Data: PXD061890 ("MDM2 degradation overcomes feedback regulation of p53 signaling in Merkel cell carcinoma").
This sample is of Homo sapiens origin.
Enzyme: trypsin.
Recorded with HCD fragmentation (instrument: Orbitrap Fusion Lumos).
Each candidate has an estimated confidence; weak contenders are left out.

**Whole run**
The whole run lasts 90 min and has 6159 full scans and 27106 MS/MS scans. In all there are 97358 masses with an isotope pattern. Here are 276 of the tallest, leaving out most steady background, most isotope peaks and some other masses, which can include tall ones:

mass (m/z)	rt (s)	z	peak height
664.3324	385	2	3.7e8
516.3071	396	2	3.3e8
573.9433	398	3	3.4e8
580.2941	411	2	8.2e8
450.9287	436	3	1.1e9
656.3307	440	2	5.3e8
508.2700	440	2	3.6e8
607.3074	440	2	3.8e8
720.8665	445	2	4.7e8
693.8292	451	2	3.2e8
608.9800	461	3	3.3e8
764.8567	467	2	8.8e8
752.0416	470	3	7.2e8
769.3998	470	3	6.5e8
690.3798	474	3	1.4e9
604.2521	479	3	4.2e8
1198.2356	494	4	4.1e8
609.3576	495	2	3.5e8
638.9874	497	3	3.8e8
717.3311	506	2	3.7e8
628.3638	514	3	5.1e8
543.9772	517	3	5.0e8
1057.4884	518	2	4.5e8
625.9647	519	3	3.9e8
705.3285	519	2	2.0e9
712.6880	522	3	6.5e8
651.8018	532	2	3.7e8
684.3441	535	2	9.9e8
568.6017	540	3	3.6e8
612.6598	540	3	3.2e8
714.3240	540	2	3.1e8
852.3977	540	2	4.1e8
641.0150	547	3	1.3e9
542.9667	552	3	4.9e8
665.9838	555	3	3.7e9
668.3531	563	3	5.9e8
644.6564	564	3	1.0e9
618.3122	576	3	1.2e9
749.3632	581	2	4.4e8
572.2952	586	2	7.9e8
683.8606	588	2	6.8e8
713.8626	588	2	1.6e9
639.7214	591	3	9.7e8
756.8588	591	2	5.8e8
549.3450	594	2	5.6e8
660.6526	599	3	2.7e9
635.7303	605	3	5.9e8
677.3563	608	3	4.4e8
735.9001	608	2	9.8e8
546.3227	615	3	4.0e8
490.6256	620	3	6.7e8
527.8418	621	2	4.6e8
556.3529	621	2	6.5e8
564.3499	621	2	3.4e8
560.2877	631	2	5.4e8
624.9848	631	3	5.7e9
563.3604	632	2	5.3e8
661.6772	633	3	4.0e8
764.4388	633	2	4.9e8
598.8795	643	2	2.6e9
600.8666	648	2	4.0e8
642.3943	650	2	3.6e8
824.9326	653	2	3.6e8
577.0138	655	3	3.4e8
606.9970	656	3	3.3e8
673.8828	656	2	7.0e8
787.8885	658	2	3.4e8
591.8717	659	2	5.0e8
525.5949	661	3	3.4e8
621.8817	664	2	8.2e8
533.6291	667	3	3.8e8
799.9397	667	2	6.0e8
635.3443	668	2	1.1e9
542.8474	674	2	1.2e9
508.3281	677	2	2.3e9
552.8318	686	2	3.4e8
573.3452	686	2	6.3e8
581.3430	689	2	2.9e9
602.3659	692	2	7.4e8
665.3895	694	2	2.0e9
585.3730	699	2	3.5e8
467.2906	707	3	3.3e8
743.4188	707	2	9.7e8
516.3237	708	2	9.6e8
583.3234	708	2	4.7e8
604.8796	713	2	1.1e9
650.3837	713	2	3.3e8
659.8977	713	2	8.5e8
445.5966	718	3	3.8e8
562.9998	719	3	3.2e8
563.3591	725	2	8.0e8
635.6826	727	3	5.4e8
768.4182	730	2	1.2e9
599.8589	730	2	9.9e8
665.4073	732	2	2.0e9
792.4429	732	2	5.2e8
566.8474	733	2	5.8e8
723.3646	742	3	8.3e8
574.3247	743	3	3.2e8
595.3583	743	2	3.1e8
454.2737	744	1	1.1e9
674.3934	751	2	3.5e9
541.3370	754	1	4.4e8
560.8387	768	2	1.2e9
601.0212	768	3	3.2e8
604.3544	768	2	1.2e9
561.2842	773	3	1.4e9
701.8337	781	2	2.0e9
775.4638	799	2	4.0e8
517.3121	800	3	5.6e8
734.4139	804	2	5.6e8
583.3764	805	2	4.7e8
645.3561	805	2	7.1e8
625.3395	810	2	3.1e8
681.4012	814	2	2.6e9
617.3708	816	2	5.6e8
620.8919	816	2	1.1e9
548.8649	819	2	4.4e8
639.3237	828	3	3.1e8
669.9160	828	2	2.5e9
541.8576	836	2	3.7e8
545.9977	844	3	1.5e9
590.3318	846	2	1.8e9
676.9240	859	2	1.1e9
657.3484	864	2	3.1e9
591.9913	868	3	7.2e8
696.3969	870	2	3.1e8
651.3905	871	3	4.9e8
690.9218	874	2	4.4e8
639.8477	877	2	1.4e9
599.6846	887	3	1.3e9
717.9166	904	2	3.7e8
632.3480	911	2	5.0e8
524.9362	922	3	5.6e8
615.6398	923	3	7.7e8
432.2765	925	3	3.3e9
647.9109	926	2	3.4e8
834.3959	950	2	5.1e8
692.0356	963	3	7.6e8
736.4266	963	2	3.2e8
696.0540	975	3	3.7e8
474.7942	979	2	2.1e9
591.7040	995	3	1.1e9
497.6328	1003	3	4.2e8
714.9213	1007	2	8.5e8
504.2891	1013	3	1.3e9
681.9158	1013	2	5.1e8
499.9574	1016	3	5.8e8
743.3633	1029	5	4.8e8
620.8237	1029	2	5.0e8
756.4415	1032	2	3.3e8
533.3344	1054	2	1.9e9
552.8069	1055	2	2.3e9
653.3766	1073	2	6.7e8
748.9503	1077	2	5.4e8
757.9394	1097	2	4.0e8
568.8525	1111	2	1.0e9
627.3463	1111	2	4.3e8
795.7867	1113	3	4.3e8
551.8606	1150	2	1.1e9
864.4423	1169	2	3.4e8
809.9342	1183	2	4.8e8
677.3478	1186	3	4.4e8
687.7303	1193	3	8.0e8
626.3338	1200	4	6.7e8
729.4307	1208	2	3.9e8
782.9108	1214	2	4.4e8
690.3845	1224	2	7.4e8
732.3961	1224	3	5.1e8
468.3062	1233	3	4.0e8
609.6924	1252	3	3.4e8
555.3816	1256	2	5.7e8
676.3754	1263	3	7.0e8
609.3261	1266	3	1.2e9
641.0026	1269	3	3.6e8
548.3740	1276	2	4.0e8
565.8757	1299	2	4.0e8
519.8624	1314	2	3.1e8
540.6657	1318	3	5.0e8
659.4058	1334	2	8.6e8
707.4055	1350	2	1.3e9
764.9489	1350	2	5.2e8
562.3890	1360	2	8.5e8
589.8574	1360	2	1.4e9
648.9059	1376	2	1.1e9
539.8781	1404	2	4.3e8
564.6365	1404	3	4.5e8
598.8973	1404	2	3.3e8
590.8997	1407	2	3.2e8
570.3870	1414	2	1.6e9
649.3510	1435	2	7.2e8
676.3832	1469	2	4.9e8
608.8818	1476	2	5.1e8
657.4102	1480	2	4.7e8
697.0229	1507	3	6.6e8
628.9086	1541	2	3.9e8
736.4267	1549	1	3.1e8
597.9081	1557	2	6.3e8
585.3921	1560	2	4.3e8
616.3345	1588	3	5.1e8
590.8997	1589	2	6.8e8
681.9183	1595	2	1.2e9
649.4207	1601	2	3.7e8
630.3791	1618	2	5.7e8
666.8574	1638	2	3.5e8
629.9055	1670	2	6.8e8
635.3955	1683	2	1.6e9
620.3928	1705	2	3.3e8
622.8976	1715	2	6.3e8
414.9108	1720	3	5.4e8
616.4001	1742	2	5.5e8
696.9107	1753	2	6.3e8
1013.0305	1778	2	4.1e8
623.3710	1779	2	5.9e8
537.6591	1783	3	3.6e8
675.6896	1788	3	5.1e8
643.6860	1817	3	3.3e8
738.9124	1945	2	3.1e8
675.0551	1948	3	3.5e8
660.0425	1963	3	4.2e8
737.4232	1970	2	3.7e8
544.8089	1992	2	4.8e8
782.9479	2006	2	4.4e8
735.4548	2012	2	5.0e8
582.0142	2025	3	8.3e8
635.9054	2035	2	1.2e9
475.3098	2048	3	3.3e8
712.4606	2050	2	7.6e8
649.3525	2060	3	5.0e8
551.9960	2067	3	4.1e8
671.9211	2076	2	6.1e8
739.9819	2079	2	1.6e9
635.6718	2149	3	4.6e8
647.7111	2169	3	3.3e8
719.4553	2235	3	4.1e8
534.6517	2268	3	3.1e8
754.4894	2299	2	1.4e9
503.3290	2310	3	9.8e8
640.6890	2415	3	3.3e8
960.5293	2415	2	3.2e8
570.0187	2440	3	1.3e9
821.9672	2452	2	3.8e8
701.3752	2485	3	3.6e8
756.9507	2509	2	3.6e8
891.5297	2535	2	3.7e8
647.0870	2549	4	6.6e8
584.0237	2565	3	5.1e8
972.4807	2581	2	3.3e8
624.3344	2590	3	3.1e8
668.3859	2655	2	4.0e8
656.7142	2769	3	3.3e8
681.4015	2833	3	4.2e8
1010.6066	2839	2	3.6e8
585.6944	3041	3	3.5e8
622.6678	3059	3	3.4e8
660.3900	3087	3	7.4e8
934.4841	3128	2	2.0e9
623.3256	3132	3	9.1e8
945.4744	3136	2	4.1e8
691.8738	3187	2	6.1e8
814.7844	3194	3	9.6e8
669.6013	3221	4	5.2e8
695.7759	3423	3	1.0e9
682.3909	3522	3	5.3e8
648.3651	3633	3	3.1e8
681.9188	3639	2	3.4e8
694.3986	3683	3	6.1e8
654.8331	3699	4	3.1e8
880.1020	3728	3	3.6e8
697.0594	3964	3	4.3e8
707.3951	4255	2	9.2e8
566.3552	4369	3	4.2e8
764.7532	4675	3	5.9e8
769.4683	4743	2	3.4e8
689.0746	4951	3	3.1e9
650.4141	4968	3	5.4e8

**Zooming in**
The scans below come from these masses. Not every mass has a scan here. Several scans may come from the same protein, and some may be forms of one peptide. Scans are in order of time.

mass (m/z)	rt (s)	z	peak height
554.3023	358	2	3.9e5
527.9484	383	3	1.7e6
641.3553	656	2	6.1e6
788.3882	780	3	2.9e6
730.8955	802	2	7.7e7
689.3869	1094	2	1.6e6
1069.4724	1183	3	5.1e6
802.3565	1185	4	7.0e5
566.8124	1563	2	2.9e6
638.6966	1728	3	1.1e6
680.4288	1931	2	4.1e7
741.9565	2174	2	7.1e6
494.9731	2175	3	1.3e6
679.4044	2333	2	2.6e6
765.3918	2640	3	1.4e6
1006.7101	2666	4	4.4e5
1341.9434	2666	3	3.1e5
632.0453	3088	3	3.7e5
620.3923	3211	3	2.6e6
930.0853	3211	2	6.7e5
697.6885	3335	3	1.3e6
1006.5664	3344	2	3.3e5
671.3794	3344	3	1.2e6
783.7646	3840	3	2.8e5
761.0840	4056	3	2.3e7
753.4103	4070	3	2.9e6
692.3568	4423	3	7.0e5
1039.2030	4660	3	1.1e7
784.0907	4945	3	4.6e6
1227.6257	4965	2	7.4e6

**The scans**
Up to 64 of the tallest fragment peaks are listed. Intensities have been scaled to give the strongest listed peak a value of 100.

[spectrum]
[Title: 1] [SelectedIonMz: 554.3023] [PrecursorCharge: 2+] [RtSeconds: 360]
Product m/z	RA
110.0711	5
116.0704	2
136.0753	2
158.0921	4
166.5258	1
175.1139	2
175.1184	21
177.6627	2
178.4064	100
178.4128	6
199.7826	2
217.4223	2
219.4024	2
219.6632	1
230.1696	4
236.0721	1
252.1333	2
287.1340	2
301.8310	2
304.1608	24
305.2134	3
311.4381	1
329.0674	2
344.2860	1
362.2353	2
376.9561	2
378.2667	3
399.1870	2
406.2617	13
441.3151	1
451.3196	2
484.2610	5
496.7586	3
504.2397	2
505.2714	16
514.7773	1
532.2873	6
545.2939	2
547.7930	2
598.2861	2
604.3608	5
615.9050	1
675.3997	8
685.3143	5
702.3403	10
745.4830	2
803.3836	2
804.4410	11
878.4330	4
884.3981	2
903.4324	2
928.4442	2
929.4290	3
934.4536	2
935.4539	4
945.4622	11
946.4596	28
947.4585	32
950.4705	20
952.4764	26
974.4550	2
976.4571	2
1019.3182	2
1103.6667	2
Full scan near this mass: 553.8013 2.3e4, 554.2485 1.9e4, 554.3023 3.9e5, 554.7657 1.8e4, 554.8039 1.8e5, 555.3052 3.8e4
Putative IDs:
#1 [+304.2071]-TPTAEER - fairly confident, 95%
Protein: Alpha-ketoglutarate-dependent dioxygenase FTO (FTO, Q9C0B1)
Annotation:
mz,ion
158.09,y1-NH3
175.12,y1
287.13,y2-NH3
304.16,y2
305.21,tag ion
378.27,a1
399.19,int PTAE
406.26,b1
504.24,y4
545.29,precursor-H2O 2+
604.36,b3
675.40,b4
685.31,y6-NH3
702.34,y6
804.44,b5

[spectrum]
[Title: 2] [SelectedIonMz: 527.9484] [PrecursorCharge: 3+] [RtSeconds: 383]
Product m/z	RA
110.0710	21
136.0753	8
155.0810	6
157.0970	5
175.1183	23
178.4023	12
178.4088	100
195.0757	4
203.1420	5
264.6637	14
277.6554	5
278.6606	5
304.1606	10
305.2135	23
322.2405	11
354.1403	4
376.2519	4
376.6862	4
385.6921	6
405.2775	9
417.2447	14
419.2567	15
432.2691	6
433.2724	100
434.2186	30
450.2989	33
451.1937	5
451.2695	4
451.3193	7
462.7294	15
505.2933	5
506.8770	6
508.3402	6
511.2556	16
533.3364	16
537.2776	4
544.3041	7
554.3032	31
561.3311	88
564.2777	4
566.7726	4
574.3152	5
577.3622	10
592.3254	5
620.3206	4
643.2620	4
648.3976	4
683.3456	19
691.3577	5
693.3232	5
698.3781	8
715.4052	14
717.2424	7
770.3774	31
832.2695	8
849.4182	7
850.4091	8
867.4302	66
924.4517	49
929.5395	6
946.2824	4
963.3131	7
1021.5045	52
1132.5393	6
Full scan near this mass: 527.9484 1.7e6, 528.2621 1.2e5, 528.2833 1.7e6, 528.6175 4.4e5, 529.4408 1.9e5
Putative IDs:
#1 [+304.2071]-QQPGPSEHIER - confident, 99%
Protein: Vasodilator-stimulated phosphoprotein (VASP, P50552)
Annotation:
mz,ion
110.07,Imm-H
155.08,int PG
175.12,y1
277.66,y4 2+
304.16,y2
305.21,tag ion
354.14,int SEH
376.69,y6-H2O 2+
385.69,y6 2+
405.28,a1
417.24,y3
433.27,b1
434.22,y7 2+
451.19,int PSEH
462.73,y8 2+
511.26,y9 2+
533.34,a2
537.28,y4-NH3
544.30,b2-NH3
554.30,y4
561.33,b2
564.28,int PSEHI
566.77,y10-NH3 2+
683.35,y5
693.32,int PSEHIE
698.38,b4-NH3
715.41,b4
770.38,y6
849.42,y7-H2O
850.41,y7-NH3
867.43,y7
924.45,y8
1021.50,y9
1132.54,y10-NH3

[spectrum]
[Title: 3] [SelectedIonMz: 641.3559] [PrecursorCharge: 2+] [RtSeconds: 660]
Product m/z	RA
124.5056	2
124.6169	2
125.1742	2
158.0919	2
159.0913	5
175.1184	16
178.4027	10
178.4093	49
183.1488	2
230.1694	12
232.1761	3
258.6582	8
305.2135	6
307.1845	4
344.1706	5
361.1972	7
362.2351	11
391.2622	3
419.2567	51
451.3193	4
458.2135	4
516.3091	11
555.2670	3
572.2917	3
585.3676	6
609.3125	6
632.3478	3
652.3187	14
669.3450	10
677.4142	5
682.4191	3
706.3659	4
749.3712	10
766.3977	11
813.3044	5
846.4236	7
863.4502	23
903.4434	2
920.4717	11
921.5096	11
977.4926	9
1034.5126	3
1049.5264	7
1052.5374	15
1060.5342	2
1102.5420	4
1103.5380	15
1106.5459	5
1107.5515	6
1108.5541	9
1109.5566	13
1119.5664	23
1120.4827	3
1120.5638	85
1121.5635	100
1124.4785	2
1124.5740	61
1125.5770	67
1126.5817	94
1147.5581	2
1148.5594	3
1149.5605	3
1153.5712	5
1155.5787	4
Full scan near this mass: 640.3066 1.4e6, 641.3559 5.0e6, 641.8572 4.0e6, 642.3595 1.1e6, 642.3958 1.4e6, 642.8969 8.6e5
Putative IDs:
#1 [+304.2071]-GGPPPPNWR - confident, 99%
Protein: Catenin delta-1 (CTNND1, O60716)
Annotation:
mz,ion
158.09,y1-NH3
159.09,Imm-W
175.12,y1
305.21,tag ion
344.17,y2-NH3
361.20,y2
362.24,b1
391.26,a2
419.26,b2
458.21,y3-NH3
516.31,b3
555.27,y4-NH3
572.29,y4
632.35,precursor-H2O 2+
652.32,y5-NH3
669.35,y5
749.37,y6-NH3
766.40,y6
846.42,y7-NH3
863.45,y7
903.44,y8-NH3
920.47,y8
921.51,b7

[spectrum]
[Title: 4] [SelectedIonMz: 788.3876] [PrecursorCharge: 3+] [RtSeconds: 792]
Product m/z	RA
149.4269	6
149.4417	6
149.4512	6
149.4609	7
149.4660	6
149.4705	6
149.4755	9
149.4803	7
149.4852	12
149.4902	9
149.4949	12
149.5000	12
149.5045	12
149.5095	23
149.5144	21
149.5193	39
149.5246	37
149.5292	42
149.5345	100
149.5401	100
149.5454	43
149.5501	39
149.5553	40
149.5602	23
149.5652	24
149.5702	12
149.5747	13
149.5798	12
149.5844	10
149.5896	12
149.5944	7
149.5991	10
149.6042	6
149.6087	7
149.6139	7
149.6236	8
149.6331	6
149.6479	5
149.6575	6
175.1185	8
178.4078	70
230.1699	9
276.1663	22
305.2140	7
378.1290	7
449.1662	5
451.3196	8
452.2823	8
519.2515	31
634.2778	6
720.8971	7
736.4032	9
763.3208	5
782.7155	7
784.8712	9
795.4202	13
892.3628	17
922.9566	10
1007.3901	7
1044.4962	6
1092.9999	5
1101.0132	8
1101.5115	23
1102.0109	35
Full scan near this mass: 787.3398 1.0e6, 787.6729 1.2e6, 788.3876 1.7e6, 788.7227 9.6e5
Putative IDs:
#1 [+304.2071]-FVEDEK[+304.2071]DEEDNETR - fairly confident, 90%
Protein: Leucine-rich repeat-containing protein 1 (LRRC1, Q9BTT6)
Annotation:
mz,ion
175.12,y1
276.17,y2
305.21,tag ion
452.28,b1
519.25,y4
634.28,y5
736.40,b7 2+
763.32,y6
782.72,precursor-NH3 3+
784.87,y10 2+
795.42,b4
892.36,y7
922.96,b10 2+
1007.39,y8
1044.50,b12 2+

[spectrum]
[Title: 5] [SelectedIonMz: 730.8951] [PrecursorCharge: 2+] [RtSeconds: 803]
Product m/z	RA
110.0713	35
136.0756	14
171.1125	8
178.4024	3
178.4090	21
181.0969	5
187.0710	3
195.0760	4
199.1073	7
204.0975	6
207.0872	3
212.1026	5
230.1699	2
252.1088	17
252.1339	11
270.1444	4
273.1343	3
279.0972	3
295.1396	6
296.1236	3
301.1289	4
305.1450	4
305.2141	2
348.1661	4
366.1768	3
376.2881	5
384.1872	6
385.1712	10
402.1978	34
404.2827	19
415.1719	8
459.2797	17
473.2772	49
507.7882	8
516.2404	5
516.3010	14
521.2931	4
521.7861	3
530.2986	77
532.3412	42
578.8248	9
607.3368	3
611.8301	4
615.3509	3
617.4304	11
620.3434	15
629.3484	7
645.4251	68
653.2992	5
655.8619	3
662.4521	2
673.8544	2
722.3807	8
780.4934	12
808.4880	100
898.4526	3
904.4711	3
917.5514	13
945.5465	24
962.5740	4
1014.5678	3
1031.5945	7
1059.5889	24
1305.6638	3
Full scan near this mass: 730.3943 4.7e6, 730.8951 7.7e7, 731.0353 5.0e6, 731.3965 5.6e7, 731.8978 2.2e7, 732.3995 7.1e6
Putative IDs:
#1 [+304.2071]-VQIYHNPTAN - confident, 99%
Protein: Vasodilator-stimulated phosphoprotein (VASP, P50552)
Annotation:
mz,ion
110.07,Imm-H
136.08,Imm-Y
171.11,int PT-CO
181.10,int PT-H2O
187.07,y2-NH3
199.11,int PT
204.10,y2
212.10,int NP
252.11,int HN
252.13,int PTA-H2O
270.14,int PTA
273.13,int YH-CO
301.13,int YH
305.15,y3
305.21,tag ion
376.29,a1
384.19,y4-H2O
385.17,y4-NH3
402.20,y4
404.28,b1
415.17,int YHN
473.28,b5 2+
516.24,y5
521.29,b6-H2O 2+
521.79,b6-NH3 2+
530.30,b6 2+
532.34,b2
578.82,b7 2+
617.43,a3
620.34,b8-H2O 2+
629.35,b8 2+
645.43,b3
653.30,y6
655.86,b9-H2O 2+
722.38,precursor-NH3 2+
780.49,a4
808.49,b4
917.55,a5
945.55,b5
1031.59,a6
1059.59,b6

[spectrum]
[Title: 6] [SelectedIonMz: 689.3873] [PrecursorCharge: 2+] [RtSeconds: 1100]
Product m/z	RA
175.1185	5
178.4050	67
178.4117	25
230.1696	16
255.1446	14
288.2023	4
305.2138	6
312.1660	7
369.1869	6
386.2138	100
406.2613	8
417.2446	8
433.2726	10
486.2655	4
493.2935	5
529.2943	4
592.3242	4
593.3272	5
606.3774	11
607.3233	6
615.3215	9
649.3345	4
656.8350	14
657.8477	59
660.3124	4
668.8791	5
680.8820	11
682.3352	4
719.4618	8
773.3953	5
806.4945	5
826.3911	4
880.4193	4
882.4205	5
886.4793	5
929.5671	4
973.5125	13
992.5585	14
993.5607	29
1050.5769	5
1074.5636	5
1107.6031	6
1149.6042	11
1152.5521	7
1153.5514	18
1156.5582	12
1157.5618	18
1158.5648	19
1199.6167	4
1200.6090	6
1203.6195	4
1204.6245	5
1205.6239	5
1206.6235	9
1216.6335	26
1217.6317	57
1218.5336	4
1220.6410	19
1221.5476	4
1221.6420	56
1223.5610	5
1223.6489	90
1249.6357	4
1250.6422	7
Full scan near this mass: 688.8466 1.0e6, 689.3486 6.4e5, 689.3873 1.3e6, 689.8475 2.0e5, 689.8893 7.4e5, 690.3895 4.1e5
Putative IDs:
#1 [+304.2071]-TSLLSADGGPR - confident, 99%
Protein: Suppressor APC domain-containing protein 2 (SAPCD2, Q86UD0)
Annotation:
mz,ion
175.12,y1
255.14,y2-NH3
305.21,tag ion
312.17,y3-NH3
369.19,y4-NH3
386.21,y4
406.26,b1
493.29,b2
606.38,b3
719.46,b4
806.49,b5
992.56,b7

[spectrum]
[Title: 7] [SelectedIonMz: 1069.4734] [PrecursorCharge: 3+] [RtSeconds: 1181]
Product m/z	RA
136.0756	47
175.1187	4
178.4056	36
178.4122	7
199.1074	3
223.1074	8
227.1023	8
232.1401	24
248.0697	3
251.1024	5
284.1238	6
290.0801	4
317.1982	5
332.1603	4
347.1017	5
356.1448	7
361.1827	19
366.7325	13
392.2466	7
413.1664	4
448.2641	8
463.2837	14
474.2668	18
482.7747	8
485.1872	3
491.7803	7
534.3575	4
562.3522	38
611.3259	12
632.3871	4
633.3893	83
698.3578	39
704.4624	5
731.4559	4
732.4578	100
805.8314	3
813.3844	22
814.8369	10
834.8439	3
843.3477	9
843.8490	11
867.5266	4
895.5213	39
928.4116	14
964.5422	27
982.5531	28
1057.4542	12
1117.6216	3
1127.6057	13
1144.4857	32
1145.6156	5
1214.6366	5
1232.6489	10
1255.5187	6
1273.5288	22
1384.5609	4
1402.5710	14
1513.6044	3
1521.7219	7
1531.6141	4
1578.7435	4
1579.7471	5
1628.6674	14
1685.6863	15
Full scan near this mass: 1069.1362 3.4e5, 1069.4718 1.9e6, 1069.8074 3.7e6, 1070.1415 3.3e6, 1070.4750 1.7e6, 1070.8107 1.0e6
Putative IDs:
#1 [+304.2071]-SAVAVYSYSC[+57.0215]EGPEEESEDDSHLEGR - confident, 99%
Protein: Alpha-ketoglutarate-dependent dioxygenase FTO (FTO, Q9C0B1)
Annotation:
mz,ion
136.08,Imm-Y
175.12,y1
199.11,int PE-CO
223.11,int YS-CO
227.10,int PE
232.14,y2
248.07,int SC[+57.0215]
251.10,int YS
284.12,int EGP
290.08,int C[+57.0215]E
347.10,int C[+57.0215]EG
356.14,int PEE
361.18,y3
392.25,b1
413.17,int EGPE
463.28,b2
474.27,y4
485.19,int PEEE
534.36,a3
562.35,b3
611.33,y5
633.39,b4
698.36,y6
704.46,a5
732.46,b5
805.83,y14-H2O 2+
813.38,y7
814.84,y14 2+
843.35,y15 2+
843.85,y15 2+ iso1
867.53,a6
895.52,b6
928.41,y8
964.54,b7-H2O
982.55,b7
1057.45,y9
1117.62,a8
1127.61,b8-H2O
1144.49,y10
1145.62,b8
1214.64,b9-H2O
1232.65,b9
1255.52,y11-H2O
1273.53,y11
1384.56,y12-H2O
1402.57,y12
1513.60,y13-H2O
1521.72,b11
1531.61,y13
1578.74,b12
1579.75,b12 iso1
1628.67,y14
1685.69,y15

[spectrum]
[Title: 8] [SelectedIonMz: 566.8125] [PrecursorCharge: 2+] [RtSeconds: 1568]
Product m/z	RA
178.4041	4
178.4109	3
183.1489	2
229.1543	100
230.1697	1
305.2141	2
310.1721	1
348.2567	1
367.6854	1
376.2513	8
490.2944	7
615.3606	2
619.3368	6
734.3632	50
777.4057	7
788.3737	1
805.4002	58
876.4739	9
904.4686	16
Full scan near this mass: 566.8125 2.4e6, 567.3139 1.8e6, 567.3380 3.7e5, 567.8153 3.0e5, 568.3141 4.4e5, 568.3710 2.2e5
Putative IDs:
#1 [+304.2071]-ANEDAVPL - confident, 99%
Protein: Alpha-ketoglutarate-dependent dioxygenase FTO (FTO, Q9C0B1)
Annotation:
mz,ion
229.15,y2
305.21,tag ion
348.26,a1
376.25,b1
490.29,b2
619.34,b3
734.36,b4
777.41,a5
788.37,b5-NH3
805.40,b5
876.47,a6
904.47,b6

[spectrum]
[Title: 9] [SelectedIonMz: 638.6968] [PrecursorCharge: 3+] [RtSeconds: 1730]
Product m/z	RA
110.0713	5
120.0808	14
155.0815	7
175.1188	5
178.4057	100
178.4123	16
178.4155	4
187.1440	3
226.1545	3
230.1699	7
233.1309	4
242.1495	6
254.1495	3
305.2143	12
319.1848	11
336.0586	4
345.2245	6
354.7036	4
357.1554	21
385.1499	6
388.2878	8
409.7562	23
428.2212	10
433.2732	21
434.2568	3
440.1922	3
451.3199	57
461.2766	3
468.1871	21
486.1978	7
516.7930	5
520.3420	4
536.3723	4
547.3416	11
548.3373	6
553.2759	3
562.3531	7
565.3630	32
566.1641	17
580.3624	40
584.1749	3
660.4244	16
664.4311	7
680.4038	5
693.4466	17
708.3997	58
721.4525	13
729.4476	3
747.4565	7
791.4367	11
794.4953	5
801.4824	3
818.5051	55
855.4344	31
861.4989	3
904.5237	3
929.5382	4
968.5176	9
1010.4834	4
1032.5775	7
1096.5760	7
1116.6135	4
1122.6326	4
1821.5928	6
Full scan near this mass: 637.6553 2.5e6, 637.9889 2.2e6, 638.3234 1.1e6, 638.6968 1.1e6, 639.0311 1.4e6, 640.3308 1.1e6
Putative IDs:
#1 [+304.2071]-QFGAM[+15.9949]LQPGVNK[+304.2071] - confident, 99%
Protein: Potassium/sodium hyperpolarization-activated cyclic nucleotide-gated channel 4 (HCN4, Q9Y3Q4)
Annotation:
mz,ion
120.08,Imm-F
155.08,int PG
242.15,int LQ
254.15,int PGV
305.21,tag ion
409.76,y5 2+
433.27,b1
451.32,y1
548.34,y2-NH3
565.36,y2
664.43,y3
680.40,a4
708.40,b4
721.45,y4
791.44,b5-CH4SO
801.48,y5-NH3
818.51,y5
855.43,b5
904.52,b6-CH4SO
929.54,y6-NH3
968.52,b6
1032.58,b7-CH4SO
1096.58,b7

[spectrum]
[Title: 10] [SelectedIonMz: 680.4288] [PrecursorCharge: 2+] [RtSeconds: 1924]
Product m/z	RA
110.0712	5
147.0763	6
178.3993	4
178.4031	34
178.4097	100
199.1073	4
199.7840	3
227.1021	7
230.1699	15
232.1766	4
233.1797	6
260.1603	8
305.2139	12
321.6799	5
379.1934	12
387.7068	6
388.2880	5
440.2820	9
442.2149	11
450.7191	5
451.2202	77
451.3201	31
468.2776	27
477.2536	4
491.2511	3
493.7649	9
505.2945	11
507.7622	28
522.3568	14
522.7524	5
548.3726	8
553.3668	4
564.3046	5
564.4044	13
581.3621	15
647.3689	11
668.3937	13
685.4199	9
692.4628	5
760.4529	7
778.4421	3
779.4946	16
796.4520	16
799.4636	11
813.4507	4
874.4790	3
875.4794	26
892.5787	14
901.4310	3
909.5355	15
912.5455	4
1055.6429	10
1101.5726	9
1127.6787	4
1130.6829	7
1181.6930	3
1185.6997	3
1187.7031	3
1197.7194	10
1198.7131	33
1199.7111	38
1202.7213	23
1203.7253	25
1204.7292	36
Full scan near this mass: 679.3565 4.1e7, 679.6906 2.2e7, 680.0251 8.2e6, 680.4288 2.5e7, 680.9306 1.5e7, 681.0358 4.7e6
Putative IDs:
#1 [+304.2071]-YLAGSIK[+304.2071] - leaning, 80%
Protein: DENN domain-containing protein 10 (DENND10, Q8TCE6), if the peptide is right
Annotation:
mz,ion
305.21,tag ion
440.28,a1
451.32,y1
468.28,b1
553.37,a2
564.40,y2
581.36,b2
778.44,b5-H2O
779.49,y5
796.45,b5
892.58,y6
909.54,b6

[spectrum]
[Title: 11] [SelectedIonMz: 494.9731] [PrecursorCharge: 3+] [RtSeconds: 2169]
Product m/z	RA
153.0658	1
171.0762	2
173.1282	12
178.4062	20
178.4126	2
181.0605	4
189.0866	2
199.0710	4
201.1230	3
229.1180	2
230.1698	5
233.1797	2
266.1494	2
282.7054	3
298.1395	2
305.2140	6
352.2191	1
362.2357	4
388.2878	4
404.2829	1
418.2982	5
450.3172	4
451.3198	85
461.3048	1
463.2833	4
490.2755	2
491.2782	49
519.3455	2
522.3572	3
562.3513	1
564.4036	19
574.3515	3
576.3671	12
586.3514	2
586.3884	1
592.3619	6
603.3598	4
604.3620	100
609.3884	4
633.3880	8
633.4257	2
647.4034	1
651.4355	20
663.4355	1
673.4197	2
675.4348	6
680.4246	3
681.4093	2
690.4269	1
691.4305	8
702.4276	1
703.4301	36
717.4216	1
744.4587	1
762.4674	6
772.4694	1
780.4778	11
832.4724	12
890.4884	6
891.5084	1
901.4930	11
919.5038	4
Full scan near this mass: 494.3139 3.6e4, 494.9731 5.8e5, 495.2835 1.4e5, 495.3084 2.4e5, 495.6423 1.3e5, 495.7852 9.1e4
Putative IDs:
#1 [+304.2071]-GELVESLK[+304.2071] - confident, 99%
Protein: SNF-related serine/threonine-protein kinase (SNRK, Q9NRH2) (or a close relative)
Annotation:
mz,ion
173.13,int SL-CO
201.12,int SL
229.12,int VE
282.71,y2 2+
305.21,tag ion
362.24,b1
451.32,y1
463.28,a2
491.28,b2
564.40,y2
576.37,a3
586.35,b3-H2O
604.36,b3
633.43,y3-H2O
651.44,y3
675.43,a4
703.43,b4
762.47,y4-H2O
780.48,y4
832.47,b5
891.51,a6
901.49,b6-H2O
919.50,b6

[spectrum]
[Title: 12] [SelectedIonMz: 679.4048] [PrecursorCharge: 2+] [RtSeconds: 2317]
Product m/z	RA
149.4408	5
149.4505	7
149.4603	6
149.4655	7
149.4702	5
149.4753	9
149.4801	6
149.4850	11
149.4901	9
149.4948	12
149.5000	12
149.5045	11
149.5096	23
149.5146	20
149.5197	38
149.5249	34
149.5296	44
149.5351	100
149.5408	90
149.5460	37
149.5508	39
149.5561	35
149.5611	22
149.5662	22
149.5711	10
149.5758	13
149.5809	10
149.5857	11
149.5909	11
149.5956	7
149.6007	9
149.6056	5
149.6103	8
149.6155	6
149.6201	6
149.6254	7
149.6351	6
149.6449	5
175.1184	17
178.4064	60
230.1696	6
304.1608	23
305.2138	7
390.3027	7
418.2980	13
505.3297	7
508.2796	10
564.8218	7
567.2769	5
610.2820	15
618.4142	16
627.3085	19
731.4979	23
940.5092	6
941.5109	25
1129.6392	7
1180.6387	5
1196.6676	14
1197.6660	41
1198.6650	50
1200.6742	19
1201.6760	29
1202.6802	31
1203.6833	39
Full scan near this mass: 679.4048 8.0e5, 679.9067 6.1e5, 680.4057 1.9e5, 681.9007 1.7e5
Putative IDs:
#1 [+304.2071]-ISLIPPEER - fairly confident, 90%
Protein: Meiotic recombination protein REC8 homolog (REC8, O95072)
Annotation:
mz,ion
175.12,y1
304.16,y2
305.21,tag ion
390.30,a1
418.30,b1
505.33,b2
610.28,y5-NH3
618.41,b3
627.31,y5
731.50,b4
940.51,y8

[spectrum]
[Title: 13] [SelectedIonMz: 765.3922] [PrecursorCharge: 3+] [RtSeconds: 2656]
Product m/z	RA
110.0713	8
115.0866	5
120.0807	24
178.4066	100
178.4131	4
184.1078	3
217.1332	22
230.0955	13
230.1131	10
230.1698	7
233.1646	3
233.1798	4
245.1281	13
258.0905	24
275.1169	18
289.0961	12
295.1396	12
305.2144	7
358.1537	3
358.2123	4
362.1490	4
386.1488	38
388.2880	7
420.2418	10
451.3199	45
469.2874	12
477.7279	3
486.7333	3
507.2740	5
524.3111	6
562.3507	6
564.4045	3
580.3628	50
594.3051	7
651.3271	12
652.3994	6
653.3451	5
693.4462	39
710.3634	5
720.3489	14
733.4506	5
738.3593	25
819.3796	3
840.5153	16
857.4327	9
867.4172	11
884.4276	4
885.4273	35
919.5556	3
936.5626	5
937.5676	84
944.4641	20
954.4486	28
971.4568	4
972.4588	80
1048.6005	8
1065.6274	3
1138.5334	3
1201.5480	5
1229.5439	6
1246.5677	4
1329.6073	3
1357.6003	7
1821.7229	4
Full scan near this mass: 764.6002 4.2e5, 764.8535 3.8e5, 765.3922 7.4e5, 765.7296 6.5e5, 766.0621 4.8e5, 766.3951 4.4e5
Putative IDs:
#1 [+304.2071]-DSSGSFSPC[+57.0215]QPFLEK[+304.2071] - confident, 99%
Protein: Uncharacterized protein C15orf39 (C15orf39, Q6ZRI6)
Annotation:
mz,ion
120.08,Imm-F
217.13,int PF-CO
230.10,int PC[+57.0215]-CO
245.13,int PF
258.09,int PC[+57.0215]
289.10,int C[+57.0215]Q
305.21,tag ion
358.21,int PFL
386.15,int PC[+57.0215]Q
420.24,b1
451.32,y1
469.29,y5 2+
507.27,b2
524.31,y6-H2O 2+
562.35,y2-H2O
580.36,y2
594.31,b3
651.33,b4
653.35,y8-NH3 2+
693.45,y3
710.36,a5
720.35,b5-H2O
738.36,b5
840.52,y4
857.43,a6
867.42,b6-H2O
885.43,b6
919.56,y5-H2O
937.57,y5
944.46,a7
954.45,b7-H2O
972.46,b7
1048.60,y6-NH3
1065.63,y6
1201.55,a9
1229.54,b9
1329.61,a10
1357.60,b10

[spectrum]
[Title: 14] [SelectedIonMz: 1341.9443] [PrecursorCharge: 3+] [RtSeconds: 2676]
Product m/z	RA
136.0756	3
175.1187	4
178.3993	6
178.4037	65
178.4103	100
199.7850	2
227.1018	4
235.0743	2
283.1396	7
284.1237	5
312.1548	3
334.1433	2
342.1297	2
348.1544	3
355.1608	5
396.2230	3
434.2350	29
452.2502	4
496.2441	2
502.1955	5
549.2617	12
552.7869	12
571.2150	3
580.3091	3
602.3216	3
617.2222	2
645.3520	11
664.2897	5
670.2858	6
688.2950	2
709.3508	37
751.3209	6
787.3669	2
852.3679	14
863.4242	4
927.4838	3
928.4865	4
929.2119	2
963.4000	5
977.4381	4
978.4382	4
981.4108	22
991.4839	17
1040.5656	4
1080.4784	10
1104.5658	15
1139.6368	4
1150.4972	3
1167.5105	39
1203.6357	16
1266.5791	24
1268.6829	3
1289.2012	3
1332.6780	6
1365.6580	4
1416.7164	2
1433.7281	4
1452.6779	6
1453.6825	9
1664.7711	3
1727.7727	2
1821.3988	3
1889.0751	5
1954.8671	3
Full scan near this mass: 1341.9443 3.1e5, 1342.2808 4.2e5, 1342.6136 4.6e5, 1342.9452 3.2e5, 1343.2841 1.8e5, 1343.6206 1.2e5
Putative IDs:
#1 [+304.2071]-M[+15.9949]QEPGQIVETYTEEDPEGAM[+15.9949]SVVSVETSDDGTTR - confident, 99%
Protein: Catenin delta-1 (CTNND1, O60716)
Annotation:
mz,ion
136.08,Imm-Y
175.12,y1
227.10,int EP
235.07,int M[+15.9949]S
283.14,int PGQ
284.12,int EPG
334.14,int M[+15.9949]SV
342.13,int EDP
355.16,int QEP
396.22,int PGQI
434.24,y4
452.25,b1
502.20,int PEGAM[+15.9949]
549.26,y5
580.31,b2
645.35,b3-CH4SO
664.29,y6
709.35,b3
751.32,y7
852.37,y8
863.42,b5
927.48,b6-CH4SO
928.49,b6-CH4SO iso1
963.40,y9-H2O
977.44,y19 2+
981.41,y9
991.48,b6
1040.57,b7-CH4SO
1080.48,y10
1104.57,b7
1139.64,b8-CH4SO
1167.51,y11
1203.64,b8
1266.58,y12
1268.68,b9-CH4SO
1332.68,b9
1365.66,y13
1433.73,b10
1452.68,y14
1453.68,y14 iso1
1727.77,y17

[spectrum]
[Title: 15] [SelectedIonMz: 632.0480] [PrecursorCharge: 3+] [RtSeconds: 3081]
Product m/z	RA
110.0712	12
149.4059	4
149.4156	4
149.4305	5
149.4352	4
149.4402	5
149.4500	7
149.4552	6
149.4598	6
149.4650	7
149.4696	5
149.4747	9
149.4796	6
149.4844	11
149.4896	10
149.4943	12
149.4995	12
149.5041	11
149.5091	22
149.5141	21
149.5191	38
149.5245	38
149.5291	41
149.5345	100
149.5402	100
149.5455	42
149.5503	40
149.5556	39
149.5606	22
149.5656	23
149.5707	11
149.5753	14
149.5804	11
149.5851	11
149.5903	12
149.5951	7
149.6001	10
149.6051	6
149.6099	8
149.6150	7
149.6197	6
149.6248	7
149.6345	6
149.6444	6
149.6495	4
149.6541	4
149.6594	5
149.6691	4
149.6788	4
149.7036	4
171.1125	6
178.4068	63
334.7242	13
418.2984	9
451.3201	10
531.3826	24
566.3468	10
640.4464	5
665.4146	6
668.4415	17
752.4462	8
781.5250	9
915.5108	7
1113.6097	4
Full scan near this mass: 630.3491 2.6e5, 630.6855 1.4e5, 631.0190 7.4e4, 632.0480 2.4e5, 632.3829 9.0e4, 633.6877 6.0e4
Putative IDs:
#1 [+304.2071]-ILHLPTYSVDK[+304.2071] - fairly confident, 90%
Protein: Serine/threonine-protein kinase ULK4 (ULK4, Q96C45)
Annotation:
mz,ion
110.07,Imm-H
334.72,b3 2+
418.30,b1
451.32,y1
531.38,b2
566.35,y2
640.45,a3
665.41,y3
668.44,b3
752.45,y4
781.53,b4
915.51,y5
1113.61,y7

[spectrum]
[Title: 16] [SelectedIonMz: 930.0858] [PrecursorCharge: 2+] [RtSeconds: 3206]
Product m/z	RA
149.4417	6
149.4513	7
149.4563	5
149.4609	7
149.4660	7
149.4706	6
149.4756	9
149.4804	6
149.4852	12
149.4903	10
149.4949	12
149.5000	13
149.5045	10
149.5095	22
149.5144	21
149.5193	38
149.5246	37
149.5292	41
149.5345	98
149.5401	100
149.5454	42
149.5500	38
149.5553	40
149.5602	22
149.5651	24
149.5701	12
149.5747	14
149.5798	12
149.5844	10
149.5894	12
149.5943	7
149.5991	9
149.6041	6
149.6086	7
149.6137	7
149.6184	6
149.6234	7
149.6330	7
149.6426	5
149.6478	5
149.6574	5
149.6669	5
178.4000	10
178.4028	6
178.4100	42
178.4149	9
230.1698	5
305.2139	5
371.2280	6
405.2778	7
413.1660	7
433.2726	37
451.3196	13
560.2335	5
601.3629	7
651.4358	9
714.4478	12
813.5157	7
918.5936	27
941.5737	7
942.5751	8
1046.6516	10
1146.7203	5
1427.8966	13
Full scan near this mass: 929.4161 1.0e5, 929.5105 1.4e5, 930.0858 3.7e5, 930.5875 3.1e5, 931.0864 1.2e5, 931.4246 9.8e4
Putative IDs:
#1 [+304.2071]-QPALVGAPGLSIK[+304.2071] - fairly confident, 90%
Protein: Max-binding protein MNT (MNT, Q99583)
Annotation:
mz,ion
305.21,tag ion
405.28,a1
433.27,b1
451.32,y1
601.36,b3
651.44,y3
714.45,b4
813.52,b5
918.59,y6
941.57,b7
942.58,b7 iso1
1046.65,y8

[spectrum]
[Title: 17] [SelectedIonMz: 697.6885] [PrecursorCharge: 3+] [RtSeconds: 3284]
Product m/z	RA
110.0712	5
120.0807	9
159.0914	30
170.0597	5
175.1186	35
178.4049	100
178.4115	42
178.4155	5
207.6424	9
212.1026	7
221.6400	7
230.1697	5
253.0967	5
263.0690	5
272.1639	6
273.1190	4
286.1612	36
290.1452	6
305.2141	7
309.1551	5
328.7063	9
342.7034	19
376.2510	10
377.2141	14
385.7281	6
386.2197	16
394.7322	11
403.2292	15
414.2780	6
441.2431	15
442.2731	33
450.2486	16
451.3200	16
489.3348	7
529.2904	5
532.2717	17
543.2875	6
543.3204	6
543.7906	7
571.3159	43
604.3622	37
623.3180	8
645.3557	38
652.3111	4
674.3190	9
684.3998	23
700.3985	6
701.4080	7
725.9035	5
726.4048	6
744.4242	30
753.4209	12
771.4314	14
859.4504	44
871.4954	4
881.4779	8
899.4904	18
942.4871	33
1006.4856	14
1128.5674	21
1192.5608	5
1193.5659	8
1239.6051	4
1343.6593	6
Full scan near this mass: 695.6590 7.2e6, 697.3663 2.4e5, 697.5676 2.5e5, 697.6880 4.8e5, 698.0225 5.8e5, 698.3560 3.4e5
Putative IDs:
#1 [+304.2071]-HELSQWM[+15.9949]DVLEIDR - confident, 99%
Protein: Max-binding protein MNT (MNT, Q99583)
Annotation:
mz,ion
110.07,Imm-H
159.09,Imm-W
175.12,y1
221.64,b1 2+
263.07,int M[+15.9949]D
273.12,y2-NH3
286.16,b2 2+
290.15,y2
305.21,tag ion
342.70,b3 2+
377.21,b4-H2O 2+
386.22,b4 2+
403.23,y3
414.28,a1
441.24,b5-H2O 2+
442.27,b1
450.25,b5 2+
532.27,y4
543.29,b6 2+
543.32,a2
543.79,b6 2+ iso1
571.32,b2
645.36,y5
674.32,b8 2+
684.40,b3
744.42,y6
753.42,b4-H2O
771.43,b4
859.45,y7
871.50,a5
881.48,b5-H2O
899.49,b5
942.49,y8-CH4SO
1006.49,y8
1128.57,y9-CH4SO
1192.56,y9
1193.57,y9 iso1
1343.66,y11-CH4SO

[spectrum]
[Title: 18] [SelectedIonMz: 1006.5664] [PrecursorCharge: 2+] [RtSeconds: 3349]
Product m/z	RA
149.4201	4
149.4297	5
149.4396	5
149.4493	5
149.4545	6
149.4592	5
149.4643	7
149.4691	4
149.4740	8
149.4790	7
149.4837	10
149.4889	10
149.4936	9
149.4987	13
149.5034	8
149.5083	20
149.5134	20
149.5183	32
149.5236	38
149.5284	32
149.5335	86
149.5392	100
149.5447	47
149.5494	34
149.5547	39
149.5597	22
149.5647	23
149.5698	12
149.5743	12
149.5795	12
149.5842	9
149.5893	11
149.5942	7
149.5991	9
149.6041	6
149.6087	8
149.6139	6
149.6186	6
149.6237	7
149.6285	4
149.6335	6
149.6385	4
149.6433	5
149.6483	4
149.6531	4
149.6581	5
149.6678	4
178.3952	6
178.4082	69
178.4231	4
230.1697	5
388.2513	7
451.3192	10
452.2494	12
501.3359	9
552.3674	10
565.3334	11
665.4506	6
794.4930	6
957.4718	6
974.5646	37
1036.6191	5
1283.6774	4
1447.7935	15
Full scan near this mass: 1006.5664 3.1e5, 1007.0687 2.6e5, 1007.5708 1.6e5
Putative IDs:
#1 [+304.2071]-M[+15.9949]IPENALEEITK[+304.2071] - fairly confident, 85%
Protein: Nuclear receptor-binding protein (NRBP1, Q9UHY1)
Annotation:
mz,ion
451.32,y1
452.25,b1
501.34,b2-CH4SO
552.37,y2
565.33,b2
665.45,y3
794.49,y4
974.56,precursor-CH4SO 2+
1036.62,y6
1283.68,b9-CH4SO
1447.79,y10

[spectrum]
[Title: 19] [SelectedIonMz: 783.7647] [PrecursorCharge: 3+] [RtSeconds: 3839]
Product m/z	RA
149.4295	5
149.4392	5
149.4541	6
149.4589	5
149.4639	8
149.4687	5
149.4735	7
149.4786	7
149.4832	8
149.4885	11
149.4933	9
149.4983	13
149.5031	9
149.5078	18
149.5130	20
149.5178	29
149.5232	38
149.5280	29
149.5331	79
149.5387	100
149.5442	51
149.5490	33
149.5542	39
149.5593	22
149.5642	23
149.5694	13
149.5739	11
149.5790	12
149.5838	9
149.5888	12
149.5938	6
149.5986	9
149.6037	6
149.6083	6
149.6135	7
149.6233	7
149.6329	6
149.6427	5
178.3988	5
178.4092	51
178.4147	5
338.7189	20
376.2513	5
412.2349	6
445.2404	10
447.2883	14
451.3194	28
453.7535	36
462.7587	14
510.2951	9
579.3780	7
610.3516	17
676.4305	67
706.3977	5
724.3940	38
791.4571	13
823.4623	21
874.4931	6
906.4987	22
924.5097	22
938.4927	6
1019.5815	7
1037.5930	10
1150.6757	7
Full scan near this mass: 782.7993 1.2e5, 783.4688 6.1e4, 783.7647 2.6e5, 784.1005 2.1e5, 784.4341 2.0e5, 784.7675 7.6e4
Putative IDs:
#1 [+304.2071]-AAYNVTLLNFM[+15.9949]DPQK[+304.2071] - confident, 99%
Protein: Alpha-ketoglutarate-dependent dioxygenase FTO (FTO, Q9C0B1)
Annotation:
mz,ion
338.72,y3 2+
376.25,b1
447.29,b2
451.32,y1
579.38,y2
610.35,b3
676.43,y3
724.39,b4
791.46,y4
823.46,b5
874.49,y5-CH4SO
906.50,b6-H2O
924.51,b6
938.49,y5
1019.58,b7-H2O
1037.59,b7
1150.68,b8

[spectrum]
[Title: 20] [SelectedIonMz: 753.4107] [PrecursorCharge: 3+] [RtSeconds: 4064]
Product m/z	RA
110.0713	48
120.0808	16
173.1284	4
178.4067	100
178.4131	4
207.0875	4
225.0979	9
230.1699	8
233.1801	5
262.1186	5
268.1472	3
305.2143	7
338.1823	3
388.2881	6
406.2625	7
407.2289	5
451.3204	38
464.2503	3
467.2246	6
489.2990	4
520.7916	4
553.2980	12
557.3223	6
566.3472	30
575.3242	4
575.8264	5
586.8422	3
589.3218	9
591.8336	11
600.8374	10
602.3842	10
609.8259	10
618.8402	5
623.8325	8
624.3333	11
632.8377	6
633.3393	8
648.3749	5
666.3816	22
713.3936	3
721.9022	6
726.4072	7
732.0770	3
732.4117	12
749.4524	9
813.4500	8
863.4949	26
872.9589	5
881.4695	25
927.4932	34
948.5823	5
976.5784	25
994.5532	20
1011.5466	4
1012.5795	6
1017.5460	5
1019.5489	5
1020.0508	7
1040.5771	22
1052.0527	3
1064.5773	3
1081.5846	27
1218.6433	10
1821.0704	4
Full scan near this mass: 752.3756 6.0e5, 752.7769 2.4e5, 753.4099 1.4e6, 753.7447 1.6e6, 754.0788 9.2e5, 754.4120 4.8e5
Putative IDs:
#1 [+304.2071]-TM[+15.9949]LFNIHSLEWDK[+304.2071] - confident, 99%
Protein: Glycerol kinase 3 (GK3, Q14409) (or a close relative)
Annotation:
mz,ion
110.07,Imm-H
120.08,Imm-F
207.09,int HS-H2O
225.10,int HS
262.12,int FN
305.21,tag ion
338.18,int IHS
406.26,b1
451.32,y1
467.22,int HSLE
489.30,b2-CH4SO
553.30,b2
566.35,y2
589.32,b7 2+
602.38,b3-CH4SO
609.83,y7 2+
623.83,b8-H2O 2+
624.33,b8-H2O 2+ iso1
632.84,b8 2+
633.34,b8 2+ iso1
648.37,b3-H2O
666.38,b3
732.08,precursor-CH4SO 3+
749.45,b4-CH4SO
813.45,b4
863.49,b5-CH4SO
881.47,y4
927.49,b5
976.58,b6-CH4SO
994.55,y5
1012.58,a6
1040.58,b6
1081.58,y6
1218.64,y7

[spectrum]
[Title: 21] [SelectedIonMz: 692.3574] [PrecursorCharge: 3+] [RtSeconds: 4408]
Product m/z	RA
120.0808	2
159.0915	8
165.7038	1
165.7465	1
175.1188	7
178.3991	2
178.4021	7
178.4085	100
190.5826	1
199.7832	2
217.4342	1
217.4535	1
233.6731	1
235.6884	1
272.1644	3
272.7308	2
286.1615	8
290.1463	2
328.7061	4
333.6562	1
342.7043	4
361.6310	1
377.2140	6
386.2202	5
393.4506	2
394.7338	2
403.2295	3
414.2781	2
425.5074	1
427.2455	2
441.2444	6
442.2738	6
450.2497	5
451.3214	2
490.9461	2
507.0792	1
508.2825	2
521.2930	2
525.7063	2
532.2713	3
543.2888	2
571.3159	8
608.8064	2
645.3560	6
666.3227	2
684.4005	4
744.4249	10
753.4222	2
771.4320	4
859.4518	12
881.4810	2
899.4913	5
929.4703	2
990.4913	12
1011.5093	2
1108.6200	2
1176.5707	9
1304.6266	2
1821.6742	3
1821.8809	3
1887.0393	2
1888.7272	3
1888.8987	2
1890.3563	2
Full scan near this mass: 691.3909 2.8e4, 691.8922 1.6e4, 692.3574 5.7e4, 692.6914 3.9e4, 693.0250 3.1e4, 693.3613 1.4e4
Relative to scan 17, the neutral mass is about 15.99 Da lighter. Shared peaks include scan 17's b6 2+, y1, y2, y3, y4, y5, y6 and y7. Shifted by that mass, divided by the ion's charge: scan 17's b8 2+ to 666.32, y8 to 990.49, y9 to 1176.57.
Putative IDs:
#1 [+304.2071]-HELSQWMDVLEIDR - confident, 99%
Protein: Max-binding protein MNT (MNT, Q99583)
Annotation:
mz,ion
159.09,Imm-W
175.12,y1
286.16,b2 2+
290.15,y2
342.70,b3 2+
377.21,b4-H2O 2+
386.22,b4 2+
403.23,y3
414.28,a1
441.24,b5-H2O 2+
442.27,b1
450.25,b5 2+
532.27,y4
543.29,b6 2+
571.32,b2
608.81,b7 2+
645.36,y5
666.32,b8 2+
684.40,b3
744.42,y6
753.42,b4-H2O
771.43,b4
859.45,y7
881.48,b5-H2O
899.49,b5
990.49,y8
1176.57,y9
1304.63,y10

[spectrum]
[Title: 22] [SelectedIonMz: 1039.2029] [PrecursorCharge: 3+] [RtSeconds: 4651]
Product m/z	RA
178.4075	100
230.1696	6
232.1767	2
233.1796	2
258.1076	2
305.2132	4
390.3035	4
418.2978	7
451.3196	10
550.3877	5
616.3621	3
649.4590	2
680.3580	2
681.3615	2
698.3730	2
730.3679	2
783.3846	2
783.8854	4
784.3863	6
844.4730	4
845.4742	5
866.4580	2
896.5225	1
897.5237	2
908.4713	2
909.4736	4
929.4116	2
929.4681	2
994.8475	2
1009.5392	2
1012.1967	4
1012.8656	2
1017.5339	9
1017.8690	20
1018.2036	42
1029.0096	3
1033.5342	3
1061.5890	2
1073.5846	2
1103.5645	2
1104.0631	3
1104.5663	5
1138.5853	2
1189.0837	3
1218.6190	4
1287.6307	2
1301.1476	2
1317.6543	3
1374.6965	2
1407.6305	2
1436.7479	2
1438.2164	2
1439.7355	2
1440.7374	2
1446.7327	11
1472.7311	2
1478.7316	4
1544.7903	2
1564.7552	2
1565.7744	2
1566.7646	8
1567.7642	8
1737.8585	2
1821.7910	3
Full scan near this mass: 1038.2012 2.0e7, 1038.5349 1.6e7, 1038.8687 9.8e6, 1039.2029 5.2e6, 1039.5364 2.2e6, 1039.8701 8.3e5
Putative IDs: not identified

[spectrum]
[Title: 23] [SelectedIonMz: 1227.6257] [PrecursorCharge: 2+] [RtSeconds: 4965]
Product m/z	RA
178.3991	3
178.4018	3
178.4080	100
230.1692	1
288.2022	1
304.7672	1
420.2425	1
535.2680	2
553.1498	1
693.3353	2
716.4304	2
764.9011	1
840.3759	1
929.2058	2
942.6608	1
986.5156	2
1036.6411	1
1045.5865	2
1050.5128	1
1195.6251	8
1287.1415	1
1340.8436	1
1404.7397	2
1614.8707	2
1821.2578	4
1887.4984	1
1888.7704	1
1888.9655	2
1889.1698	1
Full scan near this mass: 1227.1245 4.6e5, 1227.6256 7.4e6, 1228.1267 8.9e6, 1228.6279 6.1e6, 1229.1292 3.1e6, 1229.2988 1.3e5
Putative IDs:
#1 [+304.2071]-DDASM[+15.9949]PLPFDLTDIVSELR - fairly confident, 90%
Protein: Alpha-ketoglutarate-dependent dioxygenase FTO (FTO, Q9C0B1)
Annotation:
mz,ion
288.20,y2
420.24,b1
535.27,b2
693.34,b4
716.43,y6
840.38,b5
986.52,b7-CH4SO
1045.59,y9
1050.51,b7
1195.63,precursor-CH4SO 2+
1404.74,y12
1614.87,y14

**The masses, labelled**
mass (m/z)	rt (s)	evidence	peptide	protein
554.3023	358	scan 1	[+304.2071]-TPTAEER	FTO
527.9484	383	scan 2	[+304.2071]-QQPGPSEHIER	VASP
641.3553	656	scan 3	[+304.2071]-GGPPPPNWR	CTNND1
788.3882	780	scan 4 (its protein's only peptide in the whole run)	[+304.2071]-FVEDEK[+304.2071]DEEDNETR	LRRC1 (rests on one peptide)
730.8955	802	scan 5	[+304.2071]-VQIYHNPTAN	VASP
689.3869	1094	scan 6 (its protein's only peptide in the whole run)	[+304.2071]-TSLLSADGGPR	SAPCD2 (rests on one peptide)
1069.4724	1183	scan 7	[+304.2071]-SAVAVYSYSC[+57.0215]EGPEEESEDDSHLEGR	FTO
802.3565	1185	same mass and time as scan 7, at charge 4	[+304.2071]-SAVAVYSYSC[+57.0215]EGPEEESEDDSHLEGR	FTO
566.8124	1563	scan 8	[+304.2071]-ANEDAVPL	FTO
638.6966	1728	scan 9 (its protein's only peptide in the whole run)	[+304.2071]-QFGAM[+15.9949]LQPGVNK[+304.2071]	HCN4 (rests on one peptide)
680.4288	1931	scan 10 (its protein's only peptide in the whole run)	[+304.2071]-YLAGSIK[+304.2071] (uncertain)	DENND10, if the peptide is right (rests on one peptide)
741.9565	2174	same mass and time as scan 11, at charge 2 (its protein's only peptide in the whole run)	[+304.2071]-GELVESLK[+304.2071]	SNRK (or a close relative) (rests on one peptide)
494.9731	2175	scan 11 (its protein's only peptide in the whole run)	[+304.2071]-GELVESLK[+304.2071]	SNRK (or a close relative) (rests on one peptide)
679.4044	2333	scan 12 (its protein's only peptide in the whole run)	[+304.2071]-ISLIPPEER	REC8 (rests on one peptide)
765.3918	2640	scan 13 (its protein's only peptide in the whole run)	[+304.2071]-DSSGSFSPC[+57.0215]QPFLEK[+304.2071]	C15orf39 (rests on one peptide)
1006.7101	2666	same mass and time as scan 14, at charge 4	[+304.2071]-M[+15.9949]QEPGQIVETYTEEDPEGAM[+15.9949]SVVSVETSDDGTTR	CTNND1
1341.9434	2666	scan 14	[+304.2071]-M[+15.9949]QEPGQIVETYTEEDPEGAM[+15.9949]SVVSVETSDDGTTR	CTNND1
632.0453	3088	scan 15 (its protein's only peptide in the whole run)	[+304.2071]-ILHLPTYSVDK[+304.2071]	ULK4 (rests on one peptide)
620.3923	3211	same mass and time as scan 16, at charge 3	[+304.2071]-QPALVGAPGLSIK[+304.2071]	MNT
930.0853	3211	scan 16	[+304.2071]-QPALVGAPGLSIK[+304.2071]	MNT
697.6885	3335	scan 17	[+304.2071]-HELSQWM[+15.9949]DVLEIDR	MNT
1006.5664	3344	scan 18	[+304.2071]-M[+15.9949]IPENALEEITK[+304.2071]	NRBP1
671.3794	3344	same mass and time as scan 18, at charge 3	[+304.2071]-M[+15.9949]IPENALEEITK[+304.2071]	NRBP1
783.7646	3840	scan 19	[+304.2071]-AAYNVTLLNFM[+15.9949]DPQK[+304.2071]	FTO
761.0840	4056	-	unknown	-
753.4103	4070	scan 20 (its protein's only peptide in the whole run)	[+304.2071]-TM[+15.9949]LFNIHSLEWDK[+304.2071]	GK3 (or a close relative) (rests on one peptide)
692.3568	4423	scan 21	[+304.2071]-HELSQWMDVLEIDR	MNT
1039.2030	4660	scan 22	unknown	-
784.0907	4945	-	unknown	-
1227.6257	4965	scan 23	[+304.2071]-DDASM[+15.9949]PLPFDLTDIVSELR	FTO

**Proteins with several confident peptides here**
- Scans 1, 7, 8, 19 and 23: 5 peptides of Alpha-ketoglutarate-dependent dioxygenase FTO (FTO, Q9C0B1). These scans cover residues 4-10, 163-170, 197-211, 240-265 and 479-497 of its 505 residues.
- Scans 2 and 5: 2 peptides of Vasodilator-stimulated phosphoprotein (VASP, P50552). These scans cover residues 36-45 and 144-154 of its 380 residues.
- Scans 3 and 14: 2 peptides of Catenin delta-1 (CTNND1, O60716). These scans cover residues 102-135 and 356-364 of its 968 residues.
- Scans 16, 17 and 21: 2 peptides of Max-binding protein MNT (MNT, Q99583). These scans cover residues 120-132 and 301-314 of its 582 residues.